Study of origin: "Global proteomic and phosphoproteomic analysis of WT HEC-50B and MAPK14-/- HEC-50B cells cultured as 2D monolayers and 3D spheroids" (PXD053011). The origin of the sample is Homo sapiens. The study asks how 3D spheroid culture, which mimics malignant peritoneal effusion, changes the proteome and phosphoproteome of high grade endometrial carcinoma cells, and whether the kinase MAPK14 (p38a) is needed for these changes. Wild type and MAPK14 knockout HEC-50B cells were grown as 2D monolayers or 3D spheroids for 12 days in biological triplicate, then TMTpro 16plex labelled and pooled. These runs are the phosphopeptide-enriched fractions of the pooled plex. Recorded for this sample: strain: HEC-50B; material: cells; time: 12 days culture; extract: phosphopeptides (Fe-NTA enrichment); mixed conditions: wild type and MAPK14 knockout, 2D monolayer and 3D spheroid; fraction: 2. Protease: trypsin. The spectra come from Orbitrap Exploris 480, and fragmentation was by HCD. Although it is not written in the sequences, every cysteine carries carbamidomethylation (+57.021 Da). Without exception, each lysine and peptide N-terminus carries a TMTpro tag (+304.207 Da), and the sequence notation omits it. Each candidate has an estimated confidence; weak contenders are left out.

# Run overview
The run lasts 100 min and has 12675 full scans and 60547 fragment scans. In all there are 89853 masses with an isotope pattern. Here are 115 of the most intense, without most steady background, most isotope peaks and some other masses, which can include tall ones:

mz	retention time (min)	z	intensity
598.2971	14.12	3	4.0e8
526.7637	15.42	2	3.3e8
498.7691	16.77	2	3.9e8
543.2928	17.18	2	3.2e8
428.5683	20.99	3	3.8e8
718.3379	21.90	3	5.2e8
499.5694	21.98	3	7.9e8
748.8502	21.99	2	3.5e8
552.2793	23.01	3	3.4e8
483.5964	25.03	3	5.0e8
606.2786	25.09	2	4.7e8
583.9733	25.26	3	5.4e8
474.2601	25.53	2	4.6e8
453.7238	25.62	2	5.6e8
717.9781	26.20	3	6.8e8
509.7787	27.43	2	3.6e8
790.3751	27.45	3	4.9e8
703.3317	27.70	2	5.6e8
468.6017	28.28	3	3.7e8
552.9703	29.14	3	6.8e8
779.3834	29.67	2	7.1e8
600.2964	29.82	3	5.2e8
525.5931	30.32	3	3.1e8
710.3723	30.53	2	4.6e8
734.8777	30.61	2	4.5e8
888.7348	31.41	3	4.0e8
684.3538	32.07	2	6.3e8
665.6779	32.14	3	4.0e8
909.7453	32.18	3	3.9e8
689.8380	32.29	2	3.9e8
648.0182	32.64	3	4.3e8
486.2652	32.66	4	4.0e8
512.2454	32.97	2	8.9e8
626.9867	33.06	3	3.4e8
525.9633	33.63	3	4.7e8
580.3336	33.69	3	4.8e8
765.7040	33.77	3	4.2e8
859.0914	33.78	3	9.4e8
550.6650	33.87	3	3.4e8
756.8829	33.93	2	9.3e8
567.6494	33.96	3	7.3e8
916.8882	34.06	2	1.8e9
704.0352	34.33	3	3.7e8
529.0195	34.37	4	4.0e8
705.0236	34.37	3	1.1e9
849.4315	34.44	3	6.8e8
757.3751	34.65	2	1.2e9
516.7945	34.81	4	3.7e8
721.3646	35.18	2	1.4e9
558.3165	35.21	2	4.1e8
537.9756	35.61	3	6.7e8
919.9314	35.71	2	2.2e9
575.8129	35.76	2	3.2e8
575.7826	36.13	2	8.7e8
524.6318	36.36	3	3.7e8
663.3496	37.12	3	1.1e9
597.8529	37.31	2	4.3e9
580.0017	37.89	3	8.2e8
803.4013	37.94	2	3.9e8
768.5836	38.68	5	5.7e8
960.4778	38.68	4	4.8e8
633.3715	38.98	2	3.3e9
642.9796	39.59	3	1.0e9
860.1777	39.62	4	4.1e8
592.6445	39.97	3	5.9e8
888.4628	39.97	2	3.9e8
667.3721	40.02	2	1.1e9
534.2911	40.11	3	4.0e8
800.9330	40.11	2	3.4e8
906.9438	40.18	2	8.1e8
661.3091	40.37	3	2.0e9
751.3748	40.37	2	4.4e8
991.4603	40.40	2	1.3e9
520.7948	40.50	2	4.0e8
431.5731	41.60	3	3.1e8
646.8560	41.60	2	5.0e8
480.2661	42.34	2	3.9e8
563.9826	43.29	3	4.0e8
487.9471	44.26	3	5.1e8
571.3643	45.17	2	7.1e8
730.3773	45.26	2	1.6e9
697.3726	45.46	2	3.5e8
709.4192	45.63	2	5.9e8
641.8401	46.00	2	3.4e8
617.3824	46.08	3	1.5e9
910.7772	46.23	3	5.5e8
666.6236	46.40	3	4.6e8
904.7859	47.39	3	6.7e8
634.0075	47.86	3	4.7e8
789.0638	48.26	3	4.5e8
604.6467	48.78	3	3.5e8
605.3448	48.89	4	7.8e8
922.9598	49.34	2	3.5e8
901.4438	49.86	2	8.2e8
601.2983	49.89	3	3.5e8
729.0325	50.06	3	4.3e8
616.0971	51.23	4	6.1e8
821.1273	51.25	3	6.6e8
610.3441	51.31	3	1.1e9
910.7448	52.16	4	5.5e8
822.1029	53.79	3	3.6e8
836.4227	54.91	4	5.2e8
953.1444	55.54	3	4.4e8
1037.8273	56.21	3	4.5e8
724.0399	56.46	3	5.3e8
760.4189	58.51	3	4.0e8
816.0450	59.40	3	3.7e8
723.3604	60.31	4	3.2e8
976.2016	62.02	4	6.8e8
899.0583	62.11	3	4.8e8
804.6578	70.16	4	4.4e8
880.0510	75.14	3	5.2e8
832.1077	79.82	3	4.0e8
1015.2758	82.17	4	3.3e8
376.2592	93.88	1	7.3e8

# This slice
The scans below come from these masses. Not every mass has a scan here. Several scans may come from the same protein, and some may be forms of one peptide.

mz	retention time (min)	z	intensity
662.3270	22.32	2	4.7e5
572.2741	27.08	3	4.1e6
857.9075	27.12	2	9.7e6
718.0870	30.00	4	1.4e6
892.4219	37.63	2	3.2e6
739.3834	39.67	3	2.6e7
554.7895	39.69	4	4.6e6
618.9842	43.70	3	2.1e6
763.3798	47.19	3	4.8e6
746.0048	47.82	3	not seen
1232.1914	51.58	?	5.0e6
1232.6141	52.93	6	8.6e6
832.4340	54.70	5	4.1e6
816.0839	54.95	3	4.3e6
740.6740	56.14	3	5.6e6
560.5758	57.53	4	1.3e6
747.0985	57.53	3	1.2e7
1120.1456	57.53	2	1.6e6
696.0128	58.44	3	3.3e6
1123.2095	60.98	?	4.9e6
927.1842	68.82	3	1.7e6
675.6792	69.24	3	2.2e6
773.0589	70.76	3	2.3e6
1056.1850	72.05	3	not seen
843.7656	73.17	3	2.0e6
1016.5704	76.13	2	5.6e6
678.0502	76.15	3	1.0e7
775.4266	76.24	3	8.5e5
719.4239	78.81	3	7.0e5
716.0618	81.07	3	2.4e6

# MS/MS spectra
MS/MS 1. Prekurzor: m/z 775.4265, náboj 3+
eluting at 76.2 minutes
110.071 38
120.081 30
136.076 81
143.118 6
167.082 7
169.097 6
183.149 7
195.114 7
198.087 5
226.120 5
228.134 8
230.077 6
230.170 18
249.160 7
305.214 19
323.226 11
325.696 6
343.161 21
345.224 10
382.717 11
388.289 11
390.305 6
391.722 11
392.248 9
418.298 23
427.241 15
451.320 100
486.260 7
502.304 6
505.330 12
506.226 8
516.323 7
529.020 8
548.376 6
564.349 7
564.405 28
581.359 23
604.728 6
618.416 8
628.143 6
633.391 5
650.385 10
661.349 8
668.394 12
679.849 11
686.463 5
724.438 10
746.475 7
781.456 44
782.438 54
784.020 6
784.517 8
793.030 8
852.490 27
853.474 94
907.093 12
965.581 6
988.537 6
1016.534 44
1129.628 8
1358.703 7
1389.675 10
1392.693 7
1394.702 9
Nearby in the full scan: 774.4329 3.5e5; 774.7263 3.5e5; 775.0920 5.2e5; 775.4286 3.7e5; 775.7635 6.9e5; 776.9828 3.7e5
Candidate: LYSNAYLNDLAGCIK as its M+1 isotope
Assignment confidence: 90%
Assignments: 451.32 (y(1)+); 564.41 (y(2)+); 724.44 (y(3)+); 781.46 (y(4)+); 852.49 (y(5)+); 965.58 (y(6)+); 418.30 (b(1)+); 581.36 (b(2)+); 668.39 (b(3)+); 782.44 (b(4)+); 853.47 (b(5)+); 1016.53 (b(6)+); 1129.63 (b(7)+); 1358.70 (b(9)+); 382.72 (y(4)-NH3++); 650.39 (b(3)-H2O+); 390.31 (a(1)+); 988.54 (a(6)+); 228.13 (internal LN); 230.08 (internal ND); 343.16 (internal LND); 506.23 (internal YLND); 136.08 (immonium Y); 305.21 (cleaved tag)

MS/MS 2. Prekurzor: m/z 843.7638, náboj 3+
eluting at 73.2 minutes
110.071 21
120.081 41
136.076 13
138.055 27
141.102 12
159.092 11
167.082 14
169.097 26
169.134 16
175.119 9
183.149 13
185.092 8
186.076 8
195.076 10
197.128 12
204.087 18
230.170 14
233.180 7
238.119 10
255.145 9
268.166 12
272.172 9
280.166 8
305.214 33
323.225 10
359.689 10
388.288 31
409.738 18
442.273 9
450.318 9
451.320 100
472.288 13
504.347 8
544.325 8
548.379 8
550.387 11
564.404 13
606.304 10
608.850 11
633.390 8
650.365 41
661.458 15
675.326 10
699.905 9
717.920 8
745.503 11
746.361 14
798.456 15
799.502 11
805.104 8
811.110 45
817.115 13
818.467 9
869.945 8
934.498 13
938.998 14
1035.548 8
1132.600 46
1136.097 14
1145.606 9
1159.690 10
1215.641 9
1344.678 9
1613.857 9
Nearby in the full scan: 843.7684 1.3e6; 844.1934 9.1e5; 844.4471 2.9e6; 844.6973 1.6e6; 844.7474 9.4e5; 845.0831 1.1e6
Candidate: ERLDGLVET[Phospho]PTGYIESLPR
Assignment confidence: 90%
Source protein: Nucleosome assembly protein 1-like 1 (NAP1L1, P55209)
Assignments: 175.12 (y(1)+); 272.17 (y(2)+); 472.29 (y(4)+); 934.50 (y(8)+); 1035.55 (y(9)+); 1132.60 (y(10)+); 818.47 (b(4)+); 409.74 (b(4)++); 544.33 (b(7)++); 608.85 (b(8)++); 255.15 (y(2)-NH3+); 1215.64 (y(11)-H3PO4+); 1344.68 (y(12)-H3PO4+); 1613.86 (y(15)-H3PO4+); 650.37 (b(9)-H3PO4++); 811.11 (parent-H3PO4+++); 136.08 (immonium Y); 305.21 (cleaved tag)

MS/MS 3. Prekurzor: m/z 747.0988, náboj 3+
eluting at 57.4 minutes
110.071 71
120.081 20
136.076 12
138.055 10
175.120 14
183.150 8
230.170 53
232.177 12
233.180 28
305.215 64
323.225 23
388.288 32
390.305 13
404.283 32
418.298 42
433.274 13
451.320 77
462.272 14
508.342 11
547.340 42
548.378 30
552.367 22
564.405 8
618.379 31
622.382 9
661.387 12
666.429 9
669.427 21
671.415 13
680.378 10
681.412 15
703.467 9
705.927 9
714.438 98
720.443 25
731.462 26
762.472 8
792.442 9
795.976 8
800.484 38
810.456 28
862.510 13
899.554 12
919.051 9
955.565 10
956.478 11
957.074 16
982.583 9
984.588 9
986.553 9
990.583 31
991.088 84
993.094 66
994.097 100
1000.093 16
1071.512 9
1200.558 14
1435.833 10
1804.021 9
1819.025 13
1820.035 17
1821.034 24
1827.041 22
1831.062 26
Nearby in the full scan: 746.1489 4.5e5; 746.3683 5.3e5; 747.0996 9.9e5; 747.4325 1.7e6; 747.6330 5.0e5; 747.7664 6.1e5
Candidate: LEALS[Phospho]VKEETK
Assignment confidence: 99%
Source protein: Ran-specific GTPase-activating protein (RANBP1, P43487)
Assignments: 451.32 (y(1)+); 552.37 (y(2)+); 681.41 (y(3)+); 810.46 (y(4)+); 671.42 (y(6)++); 418.30 (b(1)+); 547.34 (b(2)+); 618.38 (b(3)+); 731.46 (b(4)+); 792.44 (y(4)-H2O+); 705.93 (y(7)-H3PO4++); 762.47 (y(8)-H3PO4++); 862.51 (y(10)-H3PO4++); 800.48 (b(5)-H3PO4+); 899.55 (b(6)-H3PO4+); 666.43 (b(7)-H3PO4++); 390.31 (a(1)+); 703.47 (a(4)+); 714.44 (parent-H3PO4+++); 305.22 (cleaved tag)

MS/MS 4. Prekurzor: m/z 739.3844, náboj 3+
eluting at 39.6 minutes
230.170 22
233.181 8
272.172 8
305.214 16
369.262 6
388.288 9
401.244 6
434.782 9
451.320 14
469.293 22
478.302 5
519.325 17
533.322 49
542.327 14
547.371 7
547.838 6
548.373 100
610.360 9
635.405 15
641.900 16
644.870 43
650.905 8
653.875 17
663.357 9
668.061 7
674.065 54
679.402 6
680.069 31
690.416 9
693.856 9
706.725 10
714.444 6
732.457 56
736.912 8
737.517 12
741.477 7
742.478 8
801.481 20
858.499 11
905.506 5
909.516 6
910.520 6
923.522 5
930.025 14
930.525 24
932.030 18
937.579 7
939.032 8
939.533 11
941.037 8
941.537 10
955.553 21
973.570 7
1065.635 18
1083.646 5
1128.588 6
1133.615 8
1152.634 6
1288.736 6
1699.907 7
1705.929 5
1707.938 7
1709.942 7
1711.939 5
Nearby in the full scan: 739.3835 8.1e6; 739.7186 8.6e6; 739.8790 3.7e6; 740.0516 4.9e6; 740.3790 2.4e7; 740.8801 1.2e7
Candidate: KMS[Phospho]QPGS[Phospho]PSPK
Assignment confidence: 99%
Source protein: Chromodomain-helicase-DNA-binding protein 4 (CHD4, Q14839)
Assignments: 451.32 (y(1)+); 548.37 (y(2)+); 635.41 (y(3)+); 732.46 (y(4)+); 737.52 (b(1)+); 369.26 (b(1)++); 434.78 (b(2)++); 714.44 (y(4)-H2O+); 801.48 (y(5)-H3PO4+); 401.24 (y(5)-H3PO4++); 858.50 (y(6)-H3PO4+); 955.55 (y(7)-H3PO4+); 937.58 (b(3)-H3PO4+); 469.29 (b(3)-H3PO4++); 1065.64 (b(4)-H3PO4+); 533.32 (b(4)-H3PO4++); 610.36 (b(6)-H3PO4++); 693.86 (b(7)-H3PO4++); 706.73 (parent-H3PO4+++); 305.21 (cleaved tag)

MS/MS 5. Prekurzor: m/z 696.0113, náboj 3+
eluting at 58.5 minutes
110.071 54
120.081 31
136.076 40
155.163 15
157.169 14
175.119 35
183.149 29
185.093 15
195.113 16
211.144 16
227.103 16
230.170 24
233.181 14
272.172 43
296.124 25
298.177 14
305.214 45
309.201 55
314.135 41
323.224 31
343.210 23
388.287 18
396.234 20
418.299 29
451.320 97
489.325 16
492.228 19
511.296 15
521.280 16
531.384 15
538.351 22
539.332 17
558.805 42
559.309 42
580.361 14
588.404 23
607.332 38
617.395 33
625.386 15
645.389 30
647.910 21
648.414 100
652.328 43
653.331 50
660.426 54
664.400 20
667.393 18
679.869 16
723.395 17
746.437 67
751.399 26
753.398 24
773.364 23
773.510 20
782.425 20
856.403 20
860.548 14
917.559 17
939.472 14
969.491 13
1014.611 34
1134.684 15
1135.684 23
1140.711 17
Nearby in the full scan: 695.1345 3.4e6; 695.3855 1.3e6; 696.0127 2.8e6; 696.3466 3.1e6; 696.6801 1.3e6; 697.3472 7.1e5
Candidate: SMEVLS[Phospho]VTDGGSPVPAR
Assignment confidence: 65%
Not ruled out: SMEVLSVTDGGS[Phospho]PVPAR, 15%; SMEVLSVT[Phospho]DGGSPVPAR, 10%
Source protein: Serine/threonine-protein kinase BRSK2 (BRSK2, Q8IWQ3)
Assignments (top candidate): 175.12 (y(1)+); 343.21 (y(3)+); 539.33 (y(5)+); 652.33 (b(3)+); 751.40 (b(4)+); 773.36 (y(15)-H2O++); 305.21 (cleaved tag)

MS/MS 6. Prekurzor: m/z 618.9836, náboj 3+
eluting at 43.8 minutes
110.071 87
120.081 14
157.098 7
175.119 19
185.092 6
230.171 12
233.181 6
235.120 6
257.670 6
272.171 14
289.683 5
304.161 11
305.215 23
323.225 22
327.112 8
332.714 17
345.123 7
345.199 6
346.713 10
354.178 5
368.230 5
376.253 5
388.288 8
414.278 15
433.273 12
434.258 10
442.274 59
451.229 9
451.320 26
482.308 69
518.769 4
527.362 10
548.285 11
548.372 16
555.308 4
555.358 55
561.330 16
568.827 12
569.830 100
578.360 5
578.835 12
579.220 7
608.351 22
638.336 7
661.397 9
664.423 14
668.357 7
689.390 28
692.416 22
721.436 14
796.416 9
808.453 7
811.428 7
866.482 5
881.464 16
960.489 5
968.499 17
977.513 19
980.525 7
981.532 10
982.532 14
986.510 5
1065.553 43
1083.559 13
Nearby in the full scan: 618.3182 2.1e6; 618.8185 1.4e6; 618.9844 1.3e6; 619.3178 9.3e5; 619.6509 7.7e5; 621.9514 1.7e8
Candidate: HLHPSCLGS[Phospho]PPLR
Assignment confidence: 99%
Source protein: Growth factor receptor-bound protein 7 (GRB7, Q14451)
Assignments: 175.12 (y(1)+); 482.31 (y(4)+); 442.27 (b(1)+); 555.36 (b(2)+); 692.42 (b(3)+); 346.71 (b(3)++); 518.77 (b(6)++); 368.23 (y(3)-NH3+); 608.35 (y(6)-H3PO4+); 721.44 (y(7)-H3PO4+); 881.46 (y(8)-H3PO4+); 968.50 (y(9)-H3PO4+); 1065.55 (y(10)-H3PO4+); 638.34 (b(9)-H3PO4++); 414.28 (a(1)+); 527.36 (a(2)+); 664.42 (a(3)+); 157.10 (internal PS-CO); 185.09 (internal PS); 235.12 (internal HP); 327.11 (internal PSC-H2O); 345.12 (internal PSC); 110.07 (immonium H); 305.22 (cleaved tag)

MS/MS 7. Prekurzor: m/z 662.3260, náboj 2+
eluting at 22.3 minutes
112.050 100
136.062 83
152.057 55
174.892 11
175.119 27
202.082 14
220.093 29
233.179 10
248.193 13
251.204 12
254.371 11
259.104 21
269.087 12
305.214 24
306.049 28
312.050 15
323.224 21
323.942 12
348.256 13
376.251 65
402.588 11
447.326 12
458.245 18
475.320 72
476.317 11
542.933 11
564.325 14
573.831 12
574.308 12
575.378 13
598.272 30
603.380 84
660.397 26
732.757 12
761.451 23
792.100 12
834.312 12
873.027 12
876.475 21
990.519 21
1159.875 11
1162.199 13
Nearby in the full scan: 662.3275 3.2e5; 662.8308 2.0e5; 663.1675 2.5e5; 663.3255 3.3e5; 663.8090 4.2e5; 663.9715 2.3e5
Candidate: AVQGTDGGGGSN
Assignment confidence: 99%
Source protein: Oxysterol-binding protein-related protein 10 (OSBPL10, Q9BXB5)
Assignments: 220.09 (y(2)+); 376.25 (b(1)+); 475.32 (b(2)+); 603.38 (b(3)+); 660.40 (b(4)+); 761.45 (b(5)+); 876.48 (b(6)+); 990.52 (b(8)+); 202.08 (y(2)-H2O+); 259.10 (y(3)-H2O+); 348.26 (a(1)+); 447.33 (a(2)+); 575.38 (a(3)+); 305.21 (cleaved tag)

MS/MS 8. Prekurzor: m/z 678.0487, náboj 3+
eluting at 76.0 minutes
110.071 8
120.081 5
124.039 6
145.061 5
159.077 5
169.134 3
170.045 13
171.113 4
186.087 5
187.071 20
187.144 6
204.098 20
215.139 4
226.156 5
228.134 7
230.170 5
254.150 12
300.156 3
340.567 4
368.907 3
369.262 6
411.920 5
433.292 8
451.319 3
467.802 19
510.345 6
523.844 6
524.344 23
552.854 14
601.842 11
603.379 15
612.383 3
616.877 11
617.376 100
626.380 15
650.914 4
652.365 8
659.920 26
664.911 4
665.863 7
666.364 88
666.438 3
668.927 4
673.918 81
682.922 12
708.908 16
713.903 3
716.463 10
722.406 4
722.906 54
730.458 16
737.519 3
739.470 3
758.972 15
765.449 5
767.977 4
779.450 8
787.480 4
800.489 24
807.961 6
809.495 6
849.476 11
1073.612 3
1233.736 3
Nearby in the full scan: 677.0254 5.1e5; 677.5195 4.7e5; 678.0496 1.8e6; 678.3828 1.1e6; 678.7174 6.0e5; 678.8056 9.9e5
Candidate: KQS[Phospho]LGELIGTLNA
Assignment confidence: 99%
Source protein: Triosephosphate isomerase (TPI1, P60174)
Assignments: 204.10 (y(2)+); 737.52 (b(1)+); 369.26 (b(1)++); 433.29 (b(2)++); 601.84 (b(5)++); 666.36 (b(6)++); 722.91 (b(7)++); 779.45 (b(8)++); 807.96 (b(9)++); 186.09 (y(2)-H2O+); 187.07 (y(2)-NH3+); 300.16 (y(3)-NH3+); 467.80 (b(3)-H3PO4++); 524.34 (b(4)-H3PO4++); 552.85 (b(5)-H3PO4++); 1233.74 (b(6)-H3PO4+); 617.38 (b(6)-H3PO4++); 673.92 (b(7)-H3PO4++); 713.90 (b(7)-H2O++); 730.46 (b(8)-H3PO4++); 758.97 (b(9)-H3PO4++); 809.50 (b(10)-H3PO4++); 849.48 (b(10)-H2O++); 159.08 (internal GT); 171.11 (internal LG); 187.14 (internal TL-CO); 215.14 (internal TL); 228.13 (internal LN)

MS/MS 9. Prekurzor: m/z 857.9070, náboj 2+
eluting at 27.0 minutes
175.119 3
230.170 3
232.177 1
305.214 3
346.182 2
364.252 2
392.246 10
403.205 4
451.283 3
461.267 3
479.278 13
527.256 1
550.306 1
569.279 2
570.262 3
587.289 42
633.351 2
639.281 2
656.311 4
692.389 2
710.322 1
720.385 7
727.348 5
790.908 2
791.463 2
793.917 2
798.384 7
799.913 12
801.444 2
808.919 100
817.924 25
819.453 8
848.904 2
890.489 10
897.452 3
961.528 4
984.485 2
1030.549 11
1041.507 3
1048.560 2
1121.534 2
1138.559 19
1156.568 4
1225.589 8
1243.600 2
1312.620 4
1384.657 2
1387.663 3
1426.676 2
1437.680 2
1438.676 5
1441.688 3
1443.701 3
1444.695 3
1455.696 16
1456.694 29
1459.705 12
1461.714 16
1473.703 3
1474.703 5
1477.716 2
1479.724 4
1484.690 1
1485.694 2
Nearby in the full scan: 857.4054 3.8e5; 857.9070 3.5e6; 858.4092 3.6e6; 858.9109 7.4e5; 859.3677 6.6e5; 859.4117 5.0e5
Candidate: SSPGSVAAS[Phospho]PSGGGGR
Assignment confidence: 85%
Not ruled out: SSPGSVAASPS[Phospho]GGGGR, 10%
Source protein: Oxysterol-binding protein-related protein 10 (OSBPL10, Q9BXB5)
Assignments (top candidate): 175.12 (y(1)+); 346.18 (y(4)+); 403.21 (y(5)+); 587.29 (y(7)+); 392.25 (b(1)+); 479.28 (b(2)+); 633.35 (b(4)+); 720.39 (b(5)+); 819.45 (b(6)+); 890.49 (b(7)+); 961.53 (b(8)+); 1225.59 (b(10)+); 1312.62 (b(11)+); 569.28 (y(7)-H2O+); 570.26 (y(7)-NH3+); 656.31 (y(8)-H3PO4+); 727.35 (y(9)-H3PO4+); 798.38 (y(10)-H3PO4+); 897.45 (y(11)-H3PO4+); 984.49 (y(12)-H3PO4+); 1041.51 (y(13)-H3PO4+); 1138.56 (y(14)-H3PO4+); 461.27 (b(2)-H2O+); 801.44 (b(6)-H2O+); 1030.55 (b(9)-H3PO4+); 364.25 (a(1)+); 451.28 (a(2)+); 692.39 (a(5)+); 791.46 (a(6)+); 808.92 (parent-H3PO4++); 848.90 (parent-H2O++); 305.21 (cleaved tag)

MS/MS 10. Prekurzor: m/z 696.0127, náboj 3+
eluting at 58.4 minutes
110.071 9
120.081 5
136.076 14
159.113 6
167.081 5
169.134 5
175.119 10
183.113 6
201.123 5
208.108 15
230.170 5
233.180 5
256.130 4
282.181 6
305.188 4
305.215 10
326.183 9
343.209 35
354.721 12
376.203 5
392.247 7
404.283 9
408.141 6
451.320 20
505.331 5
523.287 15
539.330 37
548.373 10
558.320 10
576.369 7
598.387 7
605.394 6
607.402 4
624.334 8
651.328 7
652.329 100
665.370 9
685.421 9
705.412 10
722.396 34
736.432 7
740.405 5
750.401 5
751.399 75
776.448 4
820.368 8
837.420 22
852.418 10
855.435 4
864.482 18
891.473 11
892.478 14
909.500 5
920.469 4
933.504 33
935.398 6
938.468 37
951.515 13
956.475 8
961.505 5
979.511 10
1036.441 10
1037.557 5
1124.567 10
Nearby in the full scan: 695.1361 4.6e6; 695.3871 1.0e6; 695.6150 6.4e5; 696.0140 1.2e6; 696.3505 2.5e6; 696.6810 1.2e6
Candidate: SMEVLSVTDGGS[Phospho]PVPAR
Assignment confidence: 99%
Source protein: Serine/threonine-protein kinase BRSK2 (BRSK2, Q8IWQ3)
Assignments: 175.12 (y(1)+); 343.21 (y(3)+); 539.33 (y(5)+); 820.37 (y(8)+); 935.40 (y(9)+); 1036.44 (y(10)+); 392.25 (b(1)+); 523.29 (b(2)+); 652.33 (b(3)+); 751.40 (b(4)+); 864.48 (b(5)+); 951.52 (b(6)+); 326.18 (y(3)-NH3+); 665.37 (y(7)-H3PO4+); 722.40 (y(8)-H3PO4+); 837.42 (y(9)-H3PO4+); 938.47 (y(10)-H3PO4+); 1124.57 (y(12)-H3PO4+); 933.50 (b(6)-H2O+); 624.33 (a(3)+); 183.11 (internal LS-H2O); 201.12 (internal LS); 305.22 (cleaved tag)

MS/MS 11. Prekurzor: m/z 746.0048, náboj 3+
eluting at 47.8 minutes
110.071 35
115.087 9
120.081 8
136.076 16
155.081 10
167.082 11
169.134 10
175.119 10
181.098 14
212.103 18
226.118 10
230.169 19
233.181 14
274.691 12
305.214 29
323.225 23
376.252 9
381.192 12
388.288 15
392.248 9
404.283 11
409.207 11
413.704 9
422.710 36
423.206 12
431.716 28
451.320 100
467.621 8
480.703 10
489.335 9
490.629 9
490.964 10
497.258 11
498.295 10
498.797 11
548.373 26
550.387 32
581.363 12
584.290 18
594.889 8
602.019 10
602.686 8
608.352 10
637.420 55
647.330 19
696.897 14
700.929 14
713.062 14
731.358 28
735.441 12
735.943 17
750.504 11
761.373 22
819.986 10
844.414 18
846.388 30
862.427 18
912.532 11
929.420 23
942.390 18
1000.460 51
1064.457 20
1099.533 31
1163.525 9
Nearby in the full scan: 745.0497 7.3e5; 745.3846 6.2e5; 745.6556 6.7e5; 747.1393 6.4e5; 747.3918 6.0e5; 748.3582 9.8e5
Candidate: SAS[Phospho]DNTLVAM[Oxidation]DFSGHAGR
Assignment confidence: 95%
Not ruled out: S[Phospho]ASDNTLVAM[Oxidation]DFSGHAGR, 5%
Source protein: Growth factor receptor-bound protein 7 (GRB7, Q14451)
Assignments (top candidate): 175.12 (y(1)+); 497.26 (y(5)+); 584.29 (y(6)+); 731.36 (y(7)+); 846.39 (y(8)+); 1064.46 (y(10)+); 1163.53 (y(11)+); 392.25 (b(1)+); 423.21 (y(4)-NH3+); 929.42 (y(9)-CH4SO+); 1000.46 (y(10)-CH4SO+); 1099.53 (y(11)-CH4SO+); 647.33 (b(4)-H3PO4+); 761.37 (b(5)-H3PO4+); 862.43 (b(6)-H3PO4+); 942.39 (b(6)-H2O+); 110.07 (immonium H); 120.08 (immonium F); 305.21 (cleaved tag)

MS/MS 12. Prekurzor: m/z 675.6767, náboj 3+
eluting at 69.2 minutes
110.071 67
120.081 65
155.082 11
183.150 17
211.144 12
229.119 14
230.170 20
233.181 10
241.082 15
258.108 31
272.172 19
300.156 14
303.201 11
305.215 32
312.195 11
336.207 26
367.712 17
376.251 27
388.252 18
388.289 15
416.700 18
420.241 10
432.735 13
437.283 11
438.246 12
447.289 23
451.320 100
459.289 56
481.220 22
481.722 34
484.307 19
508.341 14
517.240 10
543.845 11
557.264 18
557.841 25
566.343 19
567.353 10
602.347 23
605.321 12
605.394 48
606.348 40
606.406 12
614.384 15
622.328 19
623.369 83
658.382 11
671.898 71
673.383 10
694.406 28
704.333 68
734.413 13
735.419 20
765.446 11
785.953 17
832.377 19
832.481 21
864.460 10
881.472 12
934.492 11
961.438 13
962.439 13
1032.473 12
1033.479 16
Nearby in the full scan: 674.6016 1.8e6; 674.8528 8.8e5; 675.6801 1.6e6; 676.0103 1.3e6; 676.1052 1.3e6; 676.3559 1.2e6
Candidate: T[Phospho]AFQEALDAAGDK
Assignment confidence: 99%
Source protein: Thioredoxin (TXN, P10599)
Assignments: 451.32 (y(1)+); 566.34 (y(2)+); 623.37 (y(3)+); 694.41 (y(4)+); 765.45 (y(5)+); 557.26 (b(2)+); 704.33 (b(3)+); 961.44 (b(5)+); 1032.47 (b(6)+); 459.29 (b(2)-H3PO4+); 734.41 (b(4)-H3PO4+); 934.49 (b(6)-H3PO4+); 258.11 (internal DAA); 300.16 (internal ALD); 120.08 (immonium F); 305.22 (cleaved tag); 962.44 (b(5)+ isotope); 1033.48 (b(6)+ isotope)

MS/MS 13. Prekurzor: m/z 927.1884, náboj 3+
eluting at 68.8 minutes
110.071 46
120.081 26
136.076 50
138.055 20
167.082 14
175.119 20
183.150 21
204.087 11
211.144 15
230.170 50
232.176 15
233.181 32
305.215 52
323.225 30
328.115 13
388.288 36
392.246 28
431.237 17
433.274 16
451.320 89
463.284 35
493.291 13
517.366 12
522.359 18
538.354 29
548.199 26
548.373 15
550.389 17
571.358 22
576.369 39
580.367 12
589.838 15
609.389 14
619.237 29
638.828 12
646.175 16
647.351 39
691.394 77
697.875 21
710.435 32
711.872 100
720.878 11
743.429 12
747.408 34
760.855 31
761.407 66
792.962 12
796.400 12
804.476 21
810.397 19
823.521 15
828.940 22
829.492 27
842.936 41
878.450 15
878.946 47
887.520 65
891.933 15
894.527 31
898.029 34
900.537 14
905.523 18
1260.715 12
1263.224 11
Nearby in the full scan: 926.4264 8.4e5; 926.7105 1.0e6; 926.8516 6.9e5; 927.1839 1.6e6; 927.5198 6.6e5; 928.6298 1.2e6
Candidate: SAIDLT[Phospho]PIVVEDKEEK as its M+1 isotope
Assignment confidence: 99%
Source protein: Chromodomain-helicase-DNA-binding protein 4 (CHD4, Q14839)
Assignments: 451.32 (y(1)+); 580.37 (y(2)+); 571.36 (y(4)++); 392.25 (b(1)+); 463.28 (b(2)+); 576.37 (b(3)+); 691.39 (b(4)+); 804.48 (b(5)+); 887.52 (b(6)-H3PO4+); 548.37 (a(3)+); 305.22 (cleaved tag)

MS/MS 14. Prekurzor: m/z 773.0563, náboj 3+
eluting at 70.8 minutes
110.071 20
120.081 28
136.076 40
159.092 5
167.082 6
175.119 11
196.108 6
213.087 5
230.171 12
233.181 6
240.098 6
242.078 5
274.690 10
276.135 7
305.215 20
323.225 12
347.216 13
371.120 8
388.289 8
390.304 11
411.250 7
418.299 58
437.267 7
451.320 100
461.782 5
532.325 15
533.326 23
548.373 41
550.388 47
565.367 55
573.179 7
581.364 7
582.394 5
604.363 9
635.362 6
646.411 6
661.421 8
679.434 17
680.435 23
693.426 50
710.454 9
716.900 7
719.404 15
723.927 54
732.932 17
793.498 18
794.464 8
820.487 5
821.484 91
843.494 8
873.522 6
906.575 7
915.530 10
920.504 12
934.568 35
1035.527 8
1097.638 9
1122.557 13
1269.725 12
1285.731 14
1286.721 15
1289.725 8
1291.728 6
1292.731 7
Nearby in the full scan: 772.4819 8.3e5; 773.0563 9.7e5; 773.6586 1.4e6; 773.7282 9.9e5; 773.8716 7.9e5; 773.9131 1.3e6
Candidate: LFQQIYSDGS[Phospho]DEVK
Assignment confidence: 95%
Source protein: Protein SGT1 homolog (SUGT1, Q9Y2Z0)
Assignments: 451.32 (y(1)+); 550.39 (y(2)+); 679.43 (y(3)+); 794.46 (y(4)+); 418.30 (b(1)+); 565.37 (b(2)+); 693.43 (b(3)+); 821.48 (b(4)+); 934.57 (b(5)+); 1097.64 (b(6)+); 661.42 (y(3)-H2O+); 920.50 (y(6)-H3PO4+); 1035.53 (y(7)-H3PO4+); 1122.56 (y(8)-H3PO4+); 390.30 (a(1)+); 906.58 (a(5)+); 276.14 (internal FQ); 120.08 (immonium F); 136.08 (immonium Y); 305.22 (cleaved tag)

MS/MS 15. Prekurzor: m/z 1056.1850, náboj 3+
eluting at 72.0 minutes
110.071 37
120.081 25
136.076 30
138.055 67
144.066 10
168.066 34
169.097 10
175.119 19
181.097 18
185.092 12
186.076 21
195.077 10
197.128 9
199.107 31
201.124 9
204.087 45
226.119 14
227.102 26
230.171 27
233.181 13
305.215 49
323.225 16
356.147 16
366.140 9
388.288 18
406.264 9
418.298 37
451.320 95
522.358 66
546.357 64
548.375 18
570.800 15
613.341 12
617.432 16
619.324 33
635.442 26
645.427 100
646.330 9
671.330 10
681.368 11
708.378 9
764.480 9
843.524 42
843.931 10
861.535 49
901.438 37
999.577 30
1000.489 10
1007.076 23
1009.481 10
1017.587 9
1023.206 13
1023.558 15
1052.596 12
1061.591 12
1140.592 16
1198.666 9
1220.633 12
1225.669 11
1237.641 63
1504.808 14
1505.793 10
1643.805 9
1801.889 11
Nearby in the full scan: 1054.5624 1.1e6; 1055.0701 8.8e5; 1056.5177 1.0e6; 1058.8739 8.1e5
Candidate: LQVPTPEEMSNLT[Phospho]PESS[Phospho]PELAK as its M+1 isotope
Assignment confidence: 50%
Not ruled out: LQVPTPEEMS[Phospho]NLTPESS[Phospho]PELAK as its M+1 isotope, 25%; LQVPTPEEMSNLT[Phospho]PES[Phospho]SPELAK as its M+1 isotope, 15%; LQVPTPEEMS[Phospho]NLTPES[Phospho]SPELAK as its M+1 isotope, 10%
Source protein: Serine/threonine-protein kinase BRSK2 (BRSK2, Q8IWQ3)
Assignments (top candidate): 451.32 (y(1)+); 522.36 (y(2)+); 635.44 (y(3)+); 764.48 (y(4)+); 861.54 (y(5)+); 671.33 (y(9)++); 418.30 (b(1)+); 546.36 (b(2)+); 645.43 (b(3)+); 843.52 (b(5)+); 1198.67 (b(8)+); 1017.59 (y(7)-H3PO4+); 1052.60 (b(7)-NH3+); 617.43 (a(3)+); 356.15 (internal PEE); 305.22 (cleaved tag)

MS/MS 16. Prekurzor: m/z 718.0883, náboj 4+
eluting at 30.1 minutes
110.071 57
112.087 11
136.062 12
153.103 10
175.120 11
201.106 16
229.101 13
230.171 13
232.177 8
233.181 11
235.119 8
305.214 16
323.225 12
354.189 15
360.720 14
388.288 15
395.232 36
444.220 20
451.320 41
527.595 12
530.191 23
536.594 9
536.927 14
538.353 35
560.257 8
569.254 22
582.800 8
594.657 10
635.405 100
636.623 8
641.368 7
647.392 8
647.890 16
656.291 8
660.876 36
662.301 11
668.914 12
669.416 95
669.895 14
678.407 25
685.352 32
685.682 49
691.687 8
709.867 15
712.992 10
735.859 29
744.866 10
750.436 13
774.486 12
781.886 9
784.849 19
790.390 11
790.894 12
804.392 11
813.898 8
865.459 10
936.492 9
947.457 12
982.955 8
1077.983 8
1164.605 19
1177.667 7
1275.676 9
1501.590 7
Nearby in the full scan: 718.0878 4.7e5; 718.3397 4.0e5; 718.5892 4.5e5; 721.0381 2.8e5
Candidate: TASRS[Phospho]PASCHEHPMADDPSK
Assignment confidence: 98%
Source protein: Oxysterol-binding protein-related protein 10 (OSBPL10, Q9BXB5)
Assignments: 451.32 (y(1)+); 538.35 (y(2)+); 635.41 (y(3)+); 750.44 (y(4)+); 865.46 (y(5)+); 936.49 (y(6)+); 1164.61 (y(8)+); 582.80 (y(8)++); 360.72 (b(4)++); 444.22 (b(5)++); 784.85 (b(11)++); 569.25 (b(12)+++); 982.96 (y(15)-H2O++); 395.23 (b(5)-H3PO4++); 735.86 (b(11)-H3PO4++); 804.39 (b(12)-H3PO4++); 530.19 (internal PMADD); 110.07 (immonium H); 112.09 (immonium R-NH3); 305.21 (cleaved tag)

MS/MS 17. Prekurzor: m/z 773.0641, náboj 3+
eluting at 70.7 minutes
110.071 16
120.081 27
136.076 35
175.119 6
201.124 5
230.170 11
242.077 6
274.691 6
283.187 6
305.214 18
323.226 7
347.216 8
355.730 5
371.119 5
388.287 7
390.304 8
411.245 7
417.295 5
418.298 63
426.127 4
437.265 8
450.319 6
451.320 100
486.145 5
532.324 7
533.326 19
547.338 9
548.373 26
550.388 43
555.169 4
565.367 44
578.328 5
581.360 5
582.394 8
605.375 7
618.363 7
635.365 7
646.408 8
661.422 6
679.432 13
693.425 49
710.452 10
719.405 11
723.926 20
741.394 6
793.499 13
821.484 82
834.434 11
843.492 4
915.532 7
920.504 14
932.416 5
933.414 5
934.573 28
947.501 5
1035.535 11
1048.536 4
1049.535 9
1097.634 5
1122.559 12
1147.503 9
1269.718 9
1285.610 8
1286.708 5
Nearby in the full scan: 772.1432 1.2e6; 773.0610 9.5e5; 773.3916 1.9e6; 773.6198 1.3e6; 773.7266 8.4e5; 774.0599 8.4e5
The same precursor as scan 14 and at about the same time. The peaks in common include scan 14's b(2)+, b(3)+, b(4)+, b(5)+, b(6)+, y(1)+, y(2)+ and y(3)+.
Candidate: LFQQIYSDGS[Phospho]DEVK
Assignment confidence: 85%
Source protein: Protein SGT1 homolog (SUGT1, Q9Y2Z0)
Assignments: 451.32 (y(1)+); 550.39 (y(2)+); 679.43 (y(3)+); 418.30 (b(1)+); 565.37 (b(2)+); 693.43 (b(3)+); 821.48 (b(4)+); 934.57 (b(5)+); 1097.63 (b(6)+); 661.42 (y(3)-H2O+); 920.50 (y(6)-H3PO4+); 1035.54 (y(7)-H3PO4+); 1122.56 (y(8)-H3PO4+); 390.30 (a(1)+); 120.08 (immonium F); 136.08 (immonium Y); 305.21 (cleaved tag)

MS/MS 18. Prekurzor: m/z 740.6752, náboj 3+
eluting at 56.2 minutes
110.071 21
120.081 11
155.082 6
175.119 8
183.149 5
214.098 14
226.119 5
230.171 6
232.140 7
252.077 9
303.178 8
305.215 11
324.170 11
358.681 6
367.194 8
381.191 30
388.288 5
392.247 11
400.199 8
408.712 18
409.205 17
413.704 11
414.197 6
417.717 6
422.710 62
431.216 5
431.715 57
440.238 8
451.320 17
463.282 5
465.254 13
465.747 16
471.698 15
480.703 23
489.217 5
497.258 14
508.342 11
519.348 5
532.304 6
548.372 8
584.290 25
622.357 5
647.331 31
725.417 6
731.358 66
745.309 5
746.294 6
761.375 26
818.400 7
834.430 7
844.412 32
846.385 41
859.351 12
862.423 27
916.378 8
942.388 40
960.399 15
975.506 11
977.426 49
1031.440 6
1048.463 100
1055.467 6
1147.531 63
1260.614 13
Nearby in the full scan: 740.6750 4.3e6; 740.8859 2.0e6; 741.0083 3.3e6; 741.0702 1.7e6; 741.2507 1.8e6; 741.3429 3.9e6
Against scan 11, this peptide measures about 15.99 Da lighter. The peaks in common include scan 11's b(1)+, y(1)+, y(5)+, y(6)+, y(7)+ and y(8)+. Moved by the same mass: that scan's y(10)+ to 1048.46, y(11)+ to 1147.53.
Candidate: SAS[Phospho]DNTLVAMDFSGHAGR
Assignment confidence: 98%
Source protein: Growth factor receptor-bound protein 7 (GRB7, Q14451)
Assignments: 175.12 (y(1)+); 232.14 (y(2)+); 303.18 (y(3)+); 440.24 (y(4)+); 497.26 (y(5)+); 584.29 (y(6)+); 731.36 (y(7)+); 846.39 (y(8)+); 977.43 (y(9)+); 489.22 (y(9)++); 1048.46 (y(10)+); 1147.53 (y(11)+); 1260.61 (y(12)+); 392.25 (b(1)+); 463.28 (b(2)+); 745.31 (b(4)+); 859.35 (b(5)+); 960.40 (b(6)+); 480.70 (y(9)-NH3++); 1031.44 (y(10)-NH3+); 532.30 (b(3)-H3PO4+); 647.33 (b(4)-H3PO4+); 761.38 (b(5)-H3PO4+); 862.42 (b(6)-H3PO4+); 942.39 (b(6)-H2O+); 975.51 (b(7)-H3PO4+); 1055.47 (b(7)-H2O+); 110.07 (immonium H); 120.08 (immonium F); 305.22 (cleaved tag)

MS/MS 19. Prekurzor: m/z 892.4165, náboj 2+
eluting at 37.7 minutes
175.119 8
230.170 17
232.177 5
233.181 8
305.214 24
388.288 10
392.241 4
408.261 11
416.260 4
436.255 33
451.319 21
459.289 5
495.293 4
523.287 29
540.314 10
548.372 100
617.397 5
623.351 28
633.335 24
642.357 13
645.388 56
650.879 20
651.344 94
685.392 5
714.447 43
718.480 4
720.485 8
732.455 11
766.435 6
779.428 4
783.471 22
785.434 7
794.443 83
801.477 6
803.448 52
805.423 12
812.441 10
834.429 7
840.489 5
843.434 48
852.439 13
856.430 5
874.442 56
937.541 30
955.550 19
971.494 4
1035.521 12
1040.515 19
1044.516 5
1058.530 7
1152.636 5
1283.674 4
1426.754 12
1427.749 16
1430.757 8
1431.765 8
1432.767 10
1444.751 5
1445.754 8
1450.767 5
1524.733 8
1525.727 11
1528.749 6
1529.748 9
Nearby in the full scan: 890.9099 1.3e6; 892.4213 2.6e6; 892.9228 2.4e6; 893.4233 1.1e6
Candidate: MSQPGS[Phospho]PS[Phospho]PK
Assignment confidence: 90%
Source protein: Chromodomain-helicase-DNA-binding protein 4 (CHD4, Q14839)
Assignments: 451.32 (y(1)+); 548.37 (y(2)+); 436.26 (b(1)+); 523.29 (b(2)+); 651.34 (b(3)+); 805.42 (b(5)+); 617.40 (y(3)-H3PO4+); 714.45 (y(4)-H3PO4+); 1035.52 (y(7)-H3PO4+); 633.34 (b(3)-H2O+); 874.44 (b(6)-H3PO4+); 971.49 (b(7)-H3PO4+); 408.26 (a(1)+); 495.29 (a(2)+); 623.35 (a(3)+); 843.43 (parent-H3PO4++); 305.21 (cleaved tag)

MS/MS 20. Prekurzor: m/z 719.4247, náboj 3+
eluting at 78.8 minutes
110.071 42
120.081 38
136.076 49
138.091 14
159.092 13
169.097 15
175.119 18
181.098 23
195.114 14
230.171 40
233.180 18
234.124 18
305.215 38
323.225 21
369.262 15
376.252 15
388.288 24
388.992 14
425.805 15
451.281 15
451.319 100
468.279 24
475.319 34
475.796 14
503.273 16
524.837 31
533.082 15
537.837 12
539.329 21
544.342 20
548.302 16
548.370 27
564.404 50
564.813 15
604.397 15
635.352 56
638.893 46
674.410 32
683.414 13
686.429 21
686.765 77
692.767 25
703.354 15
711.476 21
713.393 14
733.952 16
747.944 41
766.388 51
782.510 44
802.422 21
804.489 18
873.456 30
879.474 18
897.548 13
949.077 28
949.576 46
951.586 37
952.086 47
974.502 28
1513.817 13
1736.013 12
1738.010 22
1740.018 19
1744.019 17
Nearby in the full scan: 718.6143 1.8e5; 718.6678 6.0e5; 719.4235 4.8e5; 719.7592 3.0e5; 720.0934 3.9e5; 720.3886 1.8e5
Candidate: KIS[Phospho]ELDAFLK
Assignment confidence: 99%
Source protein: Proteasome activator complex subunit 1 (PSME1, Q06323)
Assignments: 451.32 (y(1)+); 564.40 (y(2)+); 711.48 (y(3)+); 782.51 (y(4)+); 369.26 (b(1)++); 425.81 (b(2)++); 524.84 (b(4)-H3PO4++); 638.89 (b(6)-H3PO4++); 674.41 (b(7)-H3PO4++); 747.94 (b(8)-H3PO4++); 804.49 (b(9)-H3PO4++); 686.77 (parent-H3PO4+++); 120.08 (immonium F); 305.22 (cleaved tag)

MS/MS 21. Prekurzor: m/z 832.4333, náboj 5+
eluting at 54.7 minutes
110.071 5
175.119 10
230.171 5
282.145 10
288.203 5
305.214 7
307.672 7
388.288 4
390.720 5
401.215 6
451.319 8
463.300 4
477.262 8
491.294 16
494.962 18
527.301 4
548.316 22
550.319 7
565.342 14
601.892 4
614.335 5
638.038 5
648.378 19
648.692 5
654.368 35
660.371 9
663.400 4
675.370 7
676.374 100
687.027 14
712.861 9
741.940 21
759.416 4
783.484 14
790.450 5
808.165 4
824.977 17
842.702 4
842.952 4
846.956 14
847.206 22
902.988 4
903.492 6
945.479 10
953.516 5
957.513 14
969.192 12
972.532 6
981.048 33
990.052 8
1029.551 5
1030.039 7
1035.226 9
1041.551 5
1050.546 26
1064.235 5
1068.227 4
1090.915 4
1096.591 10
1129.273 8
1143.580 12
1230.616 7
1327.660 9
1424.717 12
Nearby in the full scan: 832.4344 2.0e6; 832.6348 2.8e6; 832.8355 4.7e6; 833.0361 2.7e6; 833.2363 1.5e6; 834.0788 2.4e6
Candidate: WGQPPSPTPVPRPPDADPNTPS[Phospho]PKPLEGRPER
Assignment confidence: 85%
Source protein: Chromodomain-helicase-DNA-binding protein 4 (CHD4, Q14839)
Assignments: 175.12 (y(1)+); 401.22 (y(3)+); 614.34 (y(5)+); 307.67 (y(5)++); 953.52 (y(8)+); 477.26 (y(8)++); 741.94 (y(10)++); 494.96 (y(10)+++); 1030.04 (y(15)++); 687.03 (y(15)+++); 491.29 (b(1)+); 548.32 (b(2)+); 676.37 (b(3)+); 957.51 (b(6)+); 1050.55 (b(17)++); 824.98 (y(12)-H3PO4++); 981.05 (y(15)-H3PO4++); 463.30 (a(1)+); 648.38 (a(3)+); 282.15 (internal PPS); 305.21 (cleaved tag)

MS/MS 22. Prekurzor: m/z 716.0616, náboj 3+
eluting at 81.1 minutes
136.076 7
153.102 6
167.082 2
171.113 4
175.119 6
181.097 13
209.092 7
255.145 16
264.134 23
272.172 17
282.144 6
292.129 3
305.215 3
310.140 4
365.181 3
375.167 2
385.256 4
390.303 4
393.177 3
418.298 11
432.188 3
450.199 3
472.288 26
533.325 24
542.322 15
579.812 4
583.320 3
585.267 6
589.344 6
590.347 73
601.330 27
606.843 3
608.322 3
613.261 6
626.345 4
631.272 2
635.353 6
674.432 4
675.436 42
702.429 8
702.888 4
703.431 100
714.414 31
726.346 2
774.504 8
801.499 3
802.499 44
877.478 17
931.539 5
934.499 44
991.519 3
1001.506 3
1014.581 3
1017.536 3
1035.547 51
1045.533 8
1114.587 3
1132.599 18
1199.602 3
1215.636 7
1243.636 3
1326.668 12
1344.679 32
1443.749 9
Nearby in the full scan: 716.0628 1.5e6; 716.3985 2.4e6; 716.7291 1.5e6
Compared with scan 2, this peptide measures about 383.11 Da lighter. The peaks in common include scan 2's y(1)+, y(2)+, y(4)+, y(8)+, y(9)+ and y(10)+.
Candidate: LDGLVET[Dehydrated]PTGYIESLPR
Assignment confidence: 90%
Source protein: Nucleosome assembly protein 1-like 1 (NAP1L1, P55209)
Assignments: 175.12 (y(1)+); 272.17 (y(2)+); 385.26 (y(3)+); 472.29 (y(4)+); 601.33 (y(5)+); 714.41 (y(6)+); 877.48 (y(7)+); 934.50 (y(8)+); 1035.55 (y(9)+); 1132.60 (y(10)+); 1215.64 (y(11)+); 608.32 (y(11)++); 1344.68 (y(12)+); 1443.75 (y(13)+); 418.30 (b(1)+); 533.33 (b(2)+); 590.35 (b(3)+); 703.43 (b(4)+); 802.50 (b(5)+); 931.54 (b(6)+); 1014.58 (b(7)+); 255.15 (y(2)-NH3+); 583.32 (y(5)-H2O+); 1017.54 (y(9)-H2O+); 1114.59 (y(10)-H2O+); 1326.67 (y(12)-H2O+); 390.30 (a(1)+); 675.44 (a(4)+); 774.50 (a(5)+); 153.10 (internal T[Dehydrated]P-CO); 171.11 (internal GL); 181.10 (internal T[Dehydrated]P); 264.13 (internal T[Dehydrated]PT-H2O); 282.14 (internal T[Dehydrated]PT); 292.13 (internal ET[Dehydrated]P-H2O); 310.14 (internal ET[Dehydrated]P); 136.08 (immonium Y); 305.22 (cleaved tag)

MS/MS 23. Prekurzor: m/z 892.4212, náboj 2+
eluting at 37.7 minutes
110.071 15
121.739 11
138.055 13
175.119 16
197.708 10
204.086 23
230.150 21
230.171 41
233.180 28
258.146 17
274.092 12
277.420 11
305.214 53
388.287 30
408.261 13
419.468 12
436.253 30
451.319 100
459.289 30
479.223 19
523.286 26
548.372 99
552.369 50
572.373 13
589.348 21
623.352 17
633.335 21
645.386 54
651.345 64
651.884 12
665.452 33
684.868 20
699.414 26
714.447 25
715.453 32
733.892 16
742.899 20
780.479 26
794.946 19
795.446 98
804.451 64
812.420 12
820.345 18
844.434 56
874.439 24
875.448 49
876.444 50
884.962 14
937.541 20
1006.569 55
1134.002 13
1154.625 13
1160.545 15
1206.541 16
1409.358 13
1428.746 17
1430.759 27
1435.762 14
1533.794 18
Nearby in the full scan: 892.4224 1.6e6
The same precursor as scan 19 and at about the same time. Recurring here: that scan's b(1)+, b(2)+, b(3)+, y(1)+ and y(2)+.
Candidate: MSQPGS[Phospho]PS[Phospho]PK
Assignment confidence: 99%
Source protein: Chromodomain-helicase-DNA-binding protein 4 (CHD4, Q14839)
Assignments: 451.32 (y(1)+); 548.37 (y(2)+); 812.42 (y(4)+); 436.25 (b(1)+); 523.29 (b(2)+); 651.35 (b(3)+); 714.45 (y(4)-H3PO4+); 633.34 (b(3)-H2O+); 874.44 (b(6)-H3PO4+); 408.26 (a(1)+); 623.35 (a(3)+); 305.21 (cleaved tag)

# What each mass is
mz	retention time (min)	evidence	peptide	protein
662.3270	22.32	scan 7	AVQGTDGGGGSN	OSBPL10
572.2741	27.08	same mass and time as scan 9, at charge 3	SSPGSVAAS[Phospho]PSGGGGR (site uncertain)	OSBPL10
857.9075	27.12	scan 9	SSPGSVAAS[Phospho]PSGGGGR (site uncertain)	OSBPL10
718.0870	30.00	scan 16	TASRS[Phospho]PASCHEHPMADDPSK	OSBPL10
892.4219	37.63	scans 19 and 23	MSQPGS[Phospho]PS[Phospho]PK	CHD4
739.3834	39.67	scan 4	KMS[Phospho]QPGS[Phospho]PSPK	CHD4
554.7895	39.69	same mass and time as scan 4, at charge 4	KMS[Phospho]QPGS[Phospho]PSPK	CHD4
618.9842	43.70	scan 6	HLHPSCLGS[Phospho]PPLR	GRB7
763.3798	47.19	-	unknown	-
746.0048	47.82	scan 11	SAS[Phospho]DNTLVAM[Oxidation]DFSGHAGR (site uncertain)	GRB7
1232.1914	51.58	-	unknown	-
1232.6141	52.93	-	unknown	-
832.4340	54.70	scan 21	WGQPPSPTPVPRPPDADPNTPS[Phospho]PKPLEGRPER	CHD4
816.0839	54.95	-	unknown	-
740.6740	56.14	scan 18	SAS[Phospho]DNTLVAMDFSGHAGR	GRB7
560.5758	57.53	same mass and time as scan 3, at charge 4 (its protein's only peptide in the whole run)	LEALS[Phospho]VKEETK	RANBP1 (rests on one peptide)
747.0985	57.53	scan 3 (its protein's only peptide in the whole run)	LEALS[Phospho]VKEETK	RANBP1 (rests on one peptide)
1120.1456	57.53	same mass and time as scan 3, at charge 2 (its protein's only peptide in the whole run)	LEALS[Phospho]VKEETK	RANBP1 (rests on one peptide)
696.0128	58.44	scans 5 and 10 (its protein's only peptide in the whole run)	SMEVLSVTDGGS[Phospho]PVPAR	BRSK2 (rests on one peptide)
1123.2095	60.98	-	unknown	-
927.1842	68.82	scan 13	SAIDLT[Phospho]PIVVEDKEEK as its M+1 isotope	CHD4
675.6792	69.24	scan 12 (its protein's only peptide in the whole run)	T[Phospho]AFQEALDAAGDK	TXN (rests on one peptide)
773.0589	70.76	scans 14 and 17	LFQQIYSDGS[Phospho]DEVK	SUGT1
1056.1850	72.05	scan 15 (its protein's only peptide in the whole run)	LQVPTPEEMSNLT[Phospho]PESS[Phospho]PELAK as its M+1 isotope (site uncertain)	BRSK2 (rests on one peptide)
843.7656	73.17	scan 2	ERLDGLVET[Phospho]PTGYIESLPR	NAP1L1
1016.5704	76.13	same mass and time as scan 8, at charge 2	KQS[Phospho]LGELIGTLNA	TPI1
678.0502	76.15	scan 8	KQS[Phospho]LGELIGTLNA	TPI1
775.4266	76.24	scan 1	LYSNAYLNDLAGCIK as its M+1 isotope	-
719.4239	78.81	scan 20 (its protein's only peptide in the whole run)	KIS[Phospho]ELDAFLK	PSME1 (rests on one peptide)
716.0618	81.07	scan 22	LDGLVET[Dehydrated]PTGYIESLPR	NAP1L1

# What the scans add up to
- Scans 2 and 22: 2 peptides of Nucleosome assembly protein 1-like 1 (NAP1L1, P55209). These scans cover residues 54-72 of its 391 residues.
- Scans 4, 13, 19, 21 and 23: 4 peptides of Chromodomain-helicase-DNA-binding protein 4 (CHD4, Q14839). These scans cover residues 510-541, 1529-1539 and 1648-1663 of its 1912 residues.
- Scans 5, 10 and 15: 2 peptides of Serine/threonine-protein kinase BRSK2 (BRSK2, Q8IWQ3). These scans cover residues 382-398 and 497-518 of its 736 residues.
- Scans 6, 11 and 18: 2 peptides of Growth factor receptor-bound protein 7 (GRB7, Q14451). These scans cover residues 353-383 of its 532 residues.
- Scans 7, 9 and 16: 3 peptides of Oxysterol-binding protein-related protein 10 (OSBPL10, Q9BXB5). These scans cover residues 4-15, 56-71 and 503-522 of its 764 residues.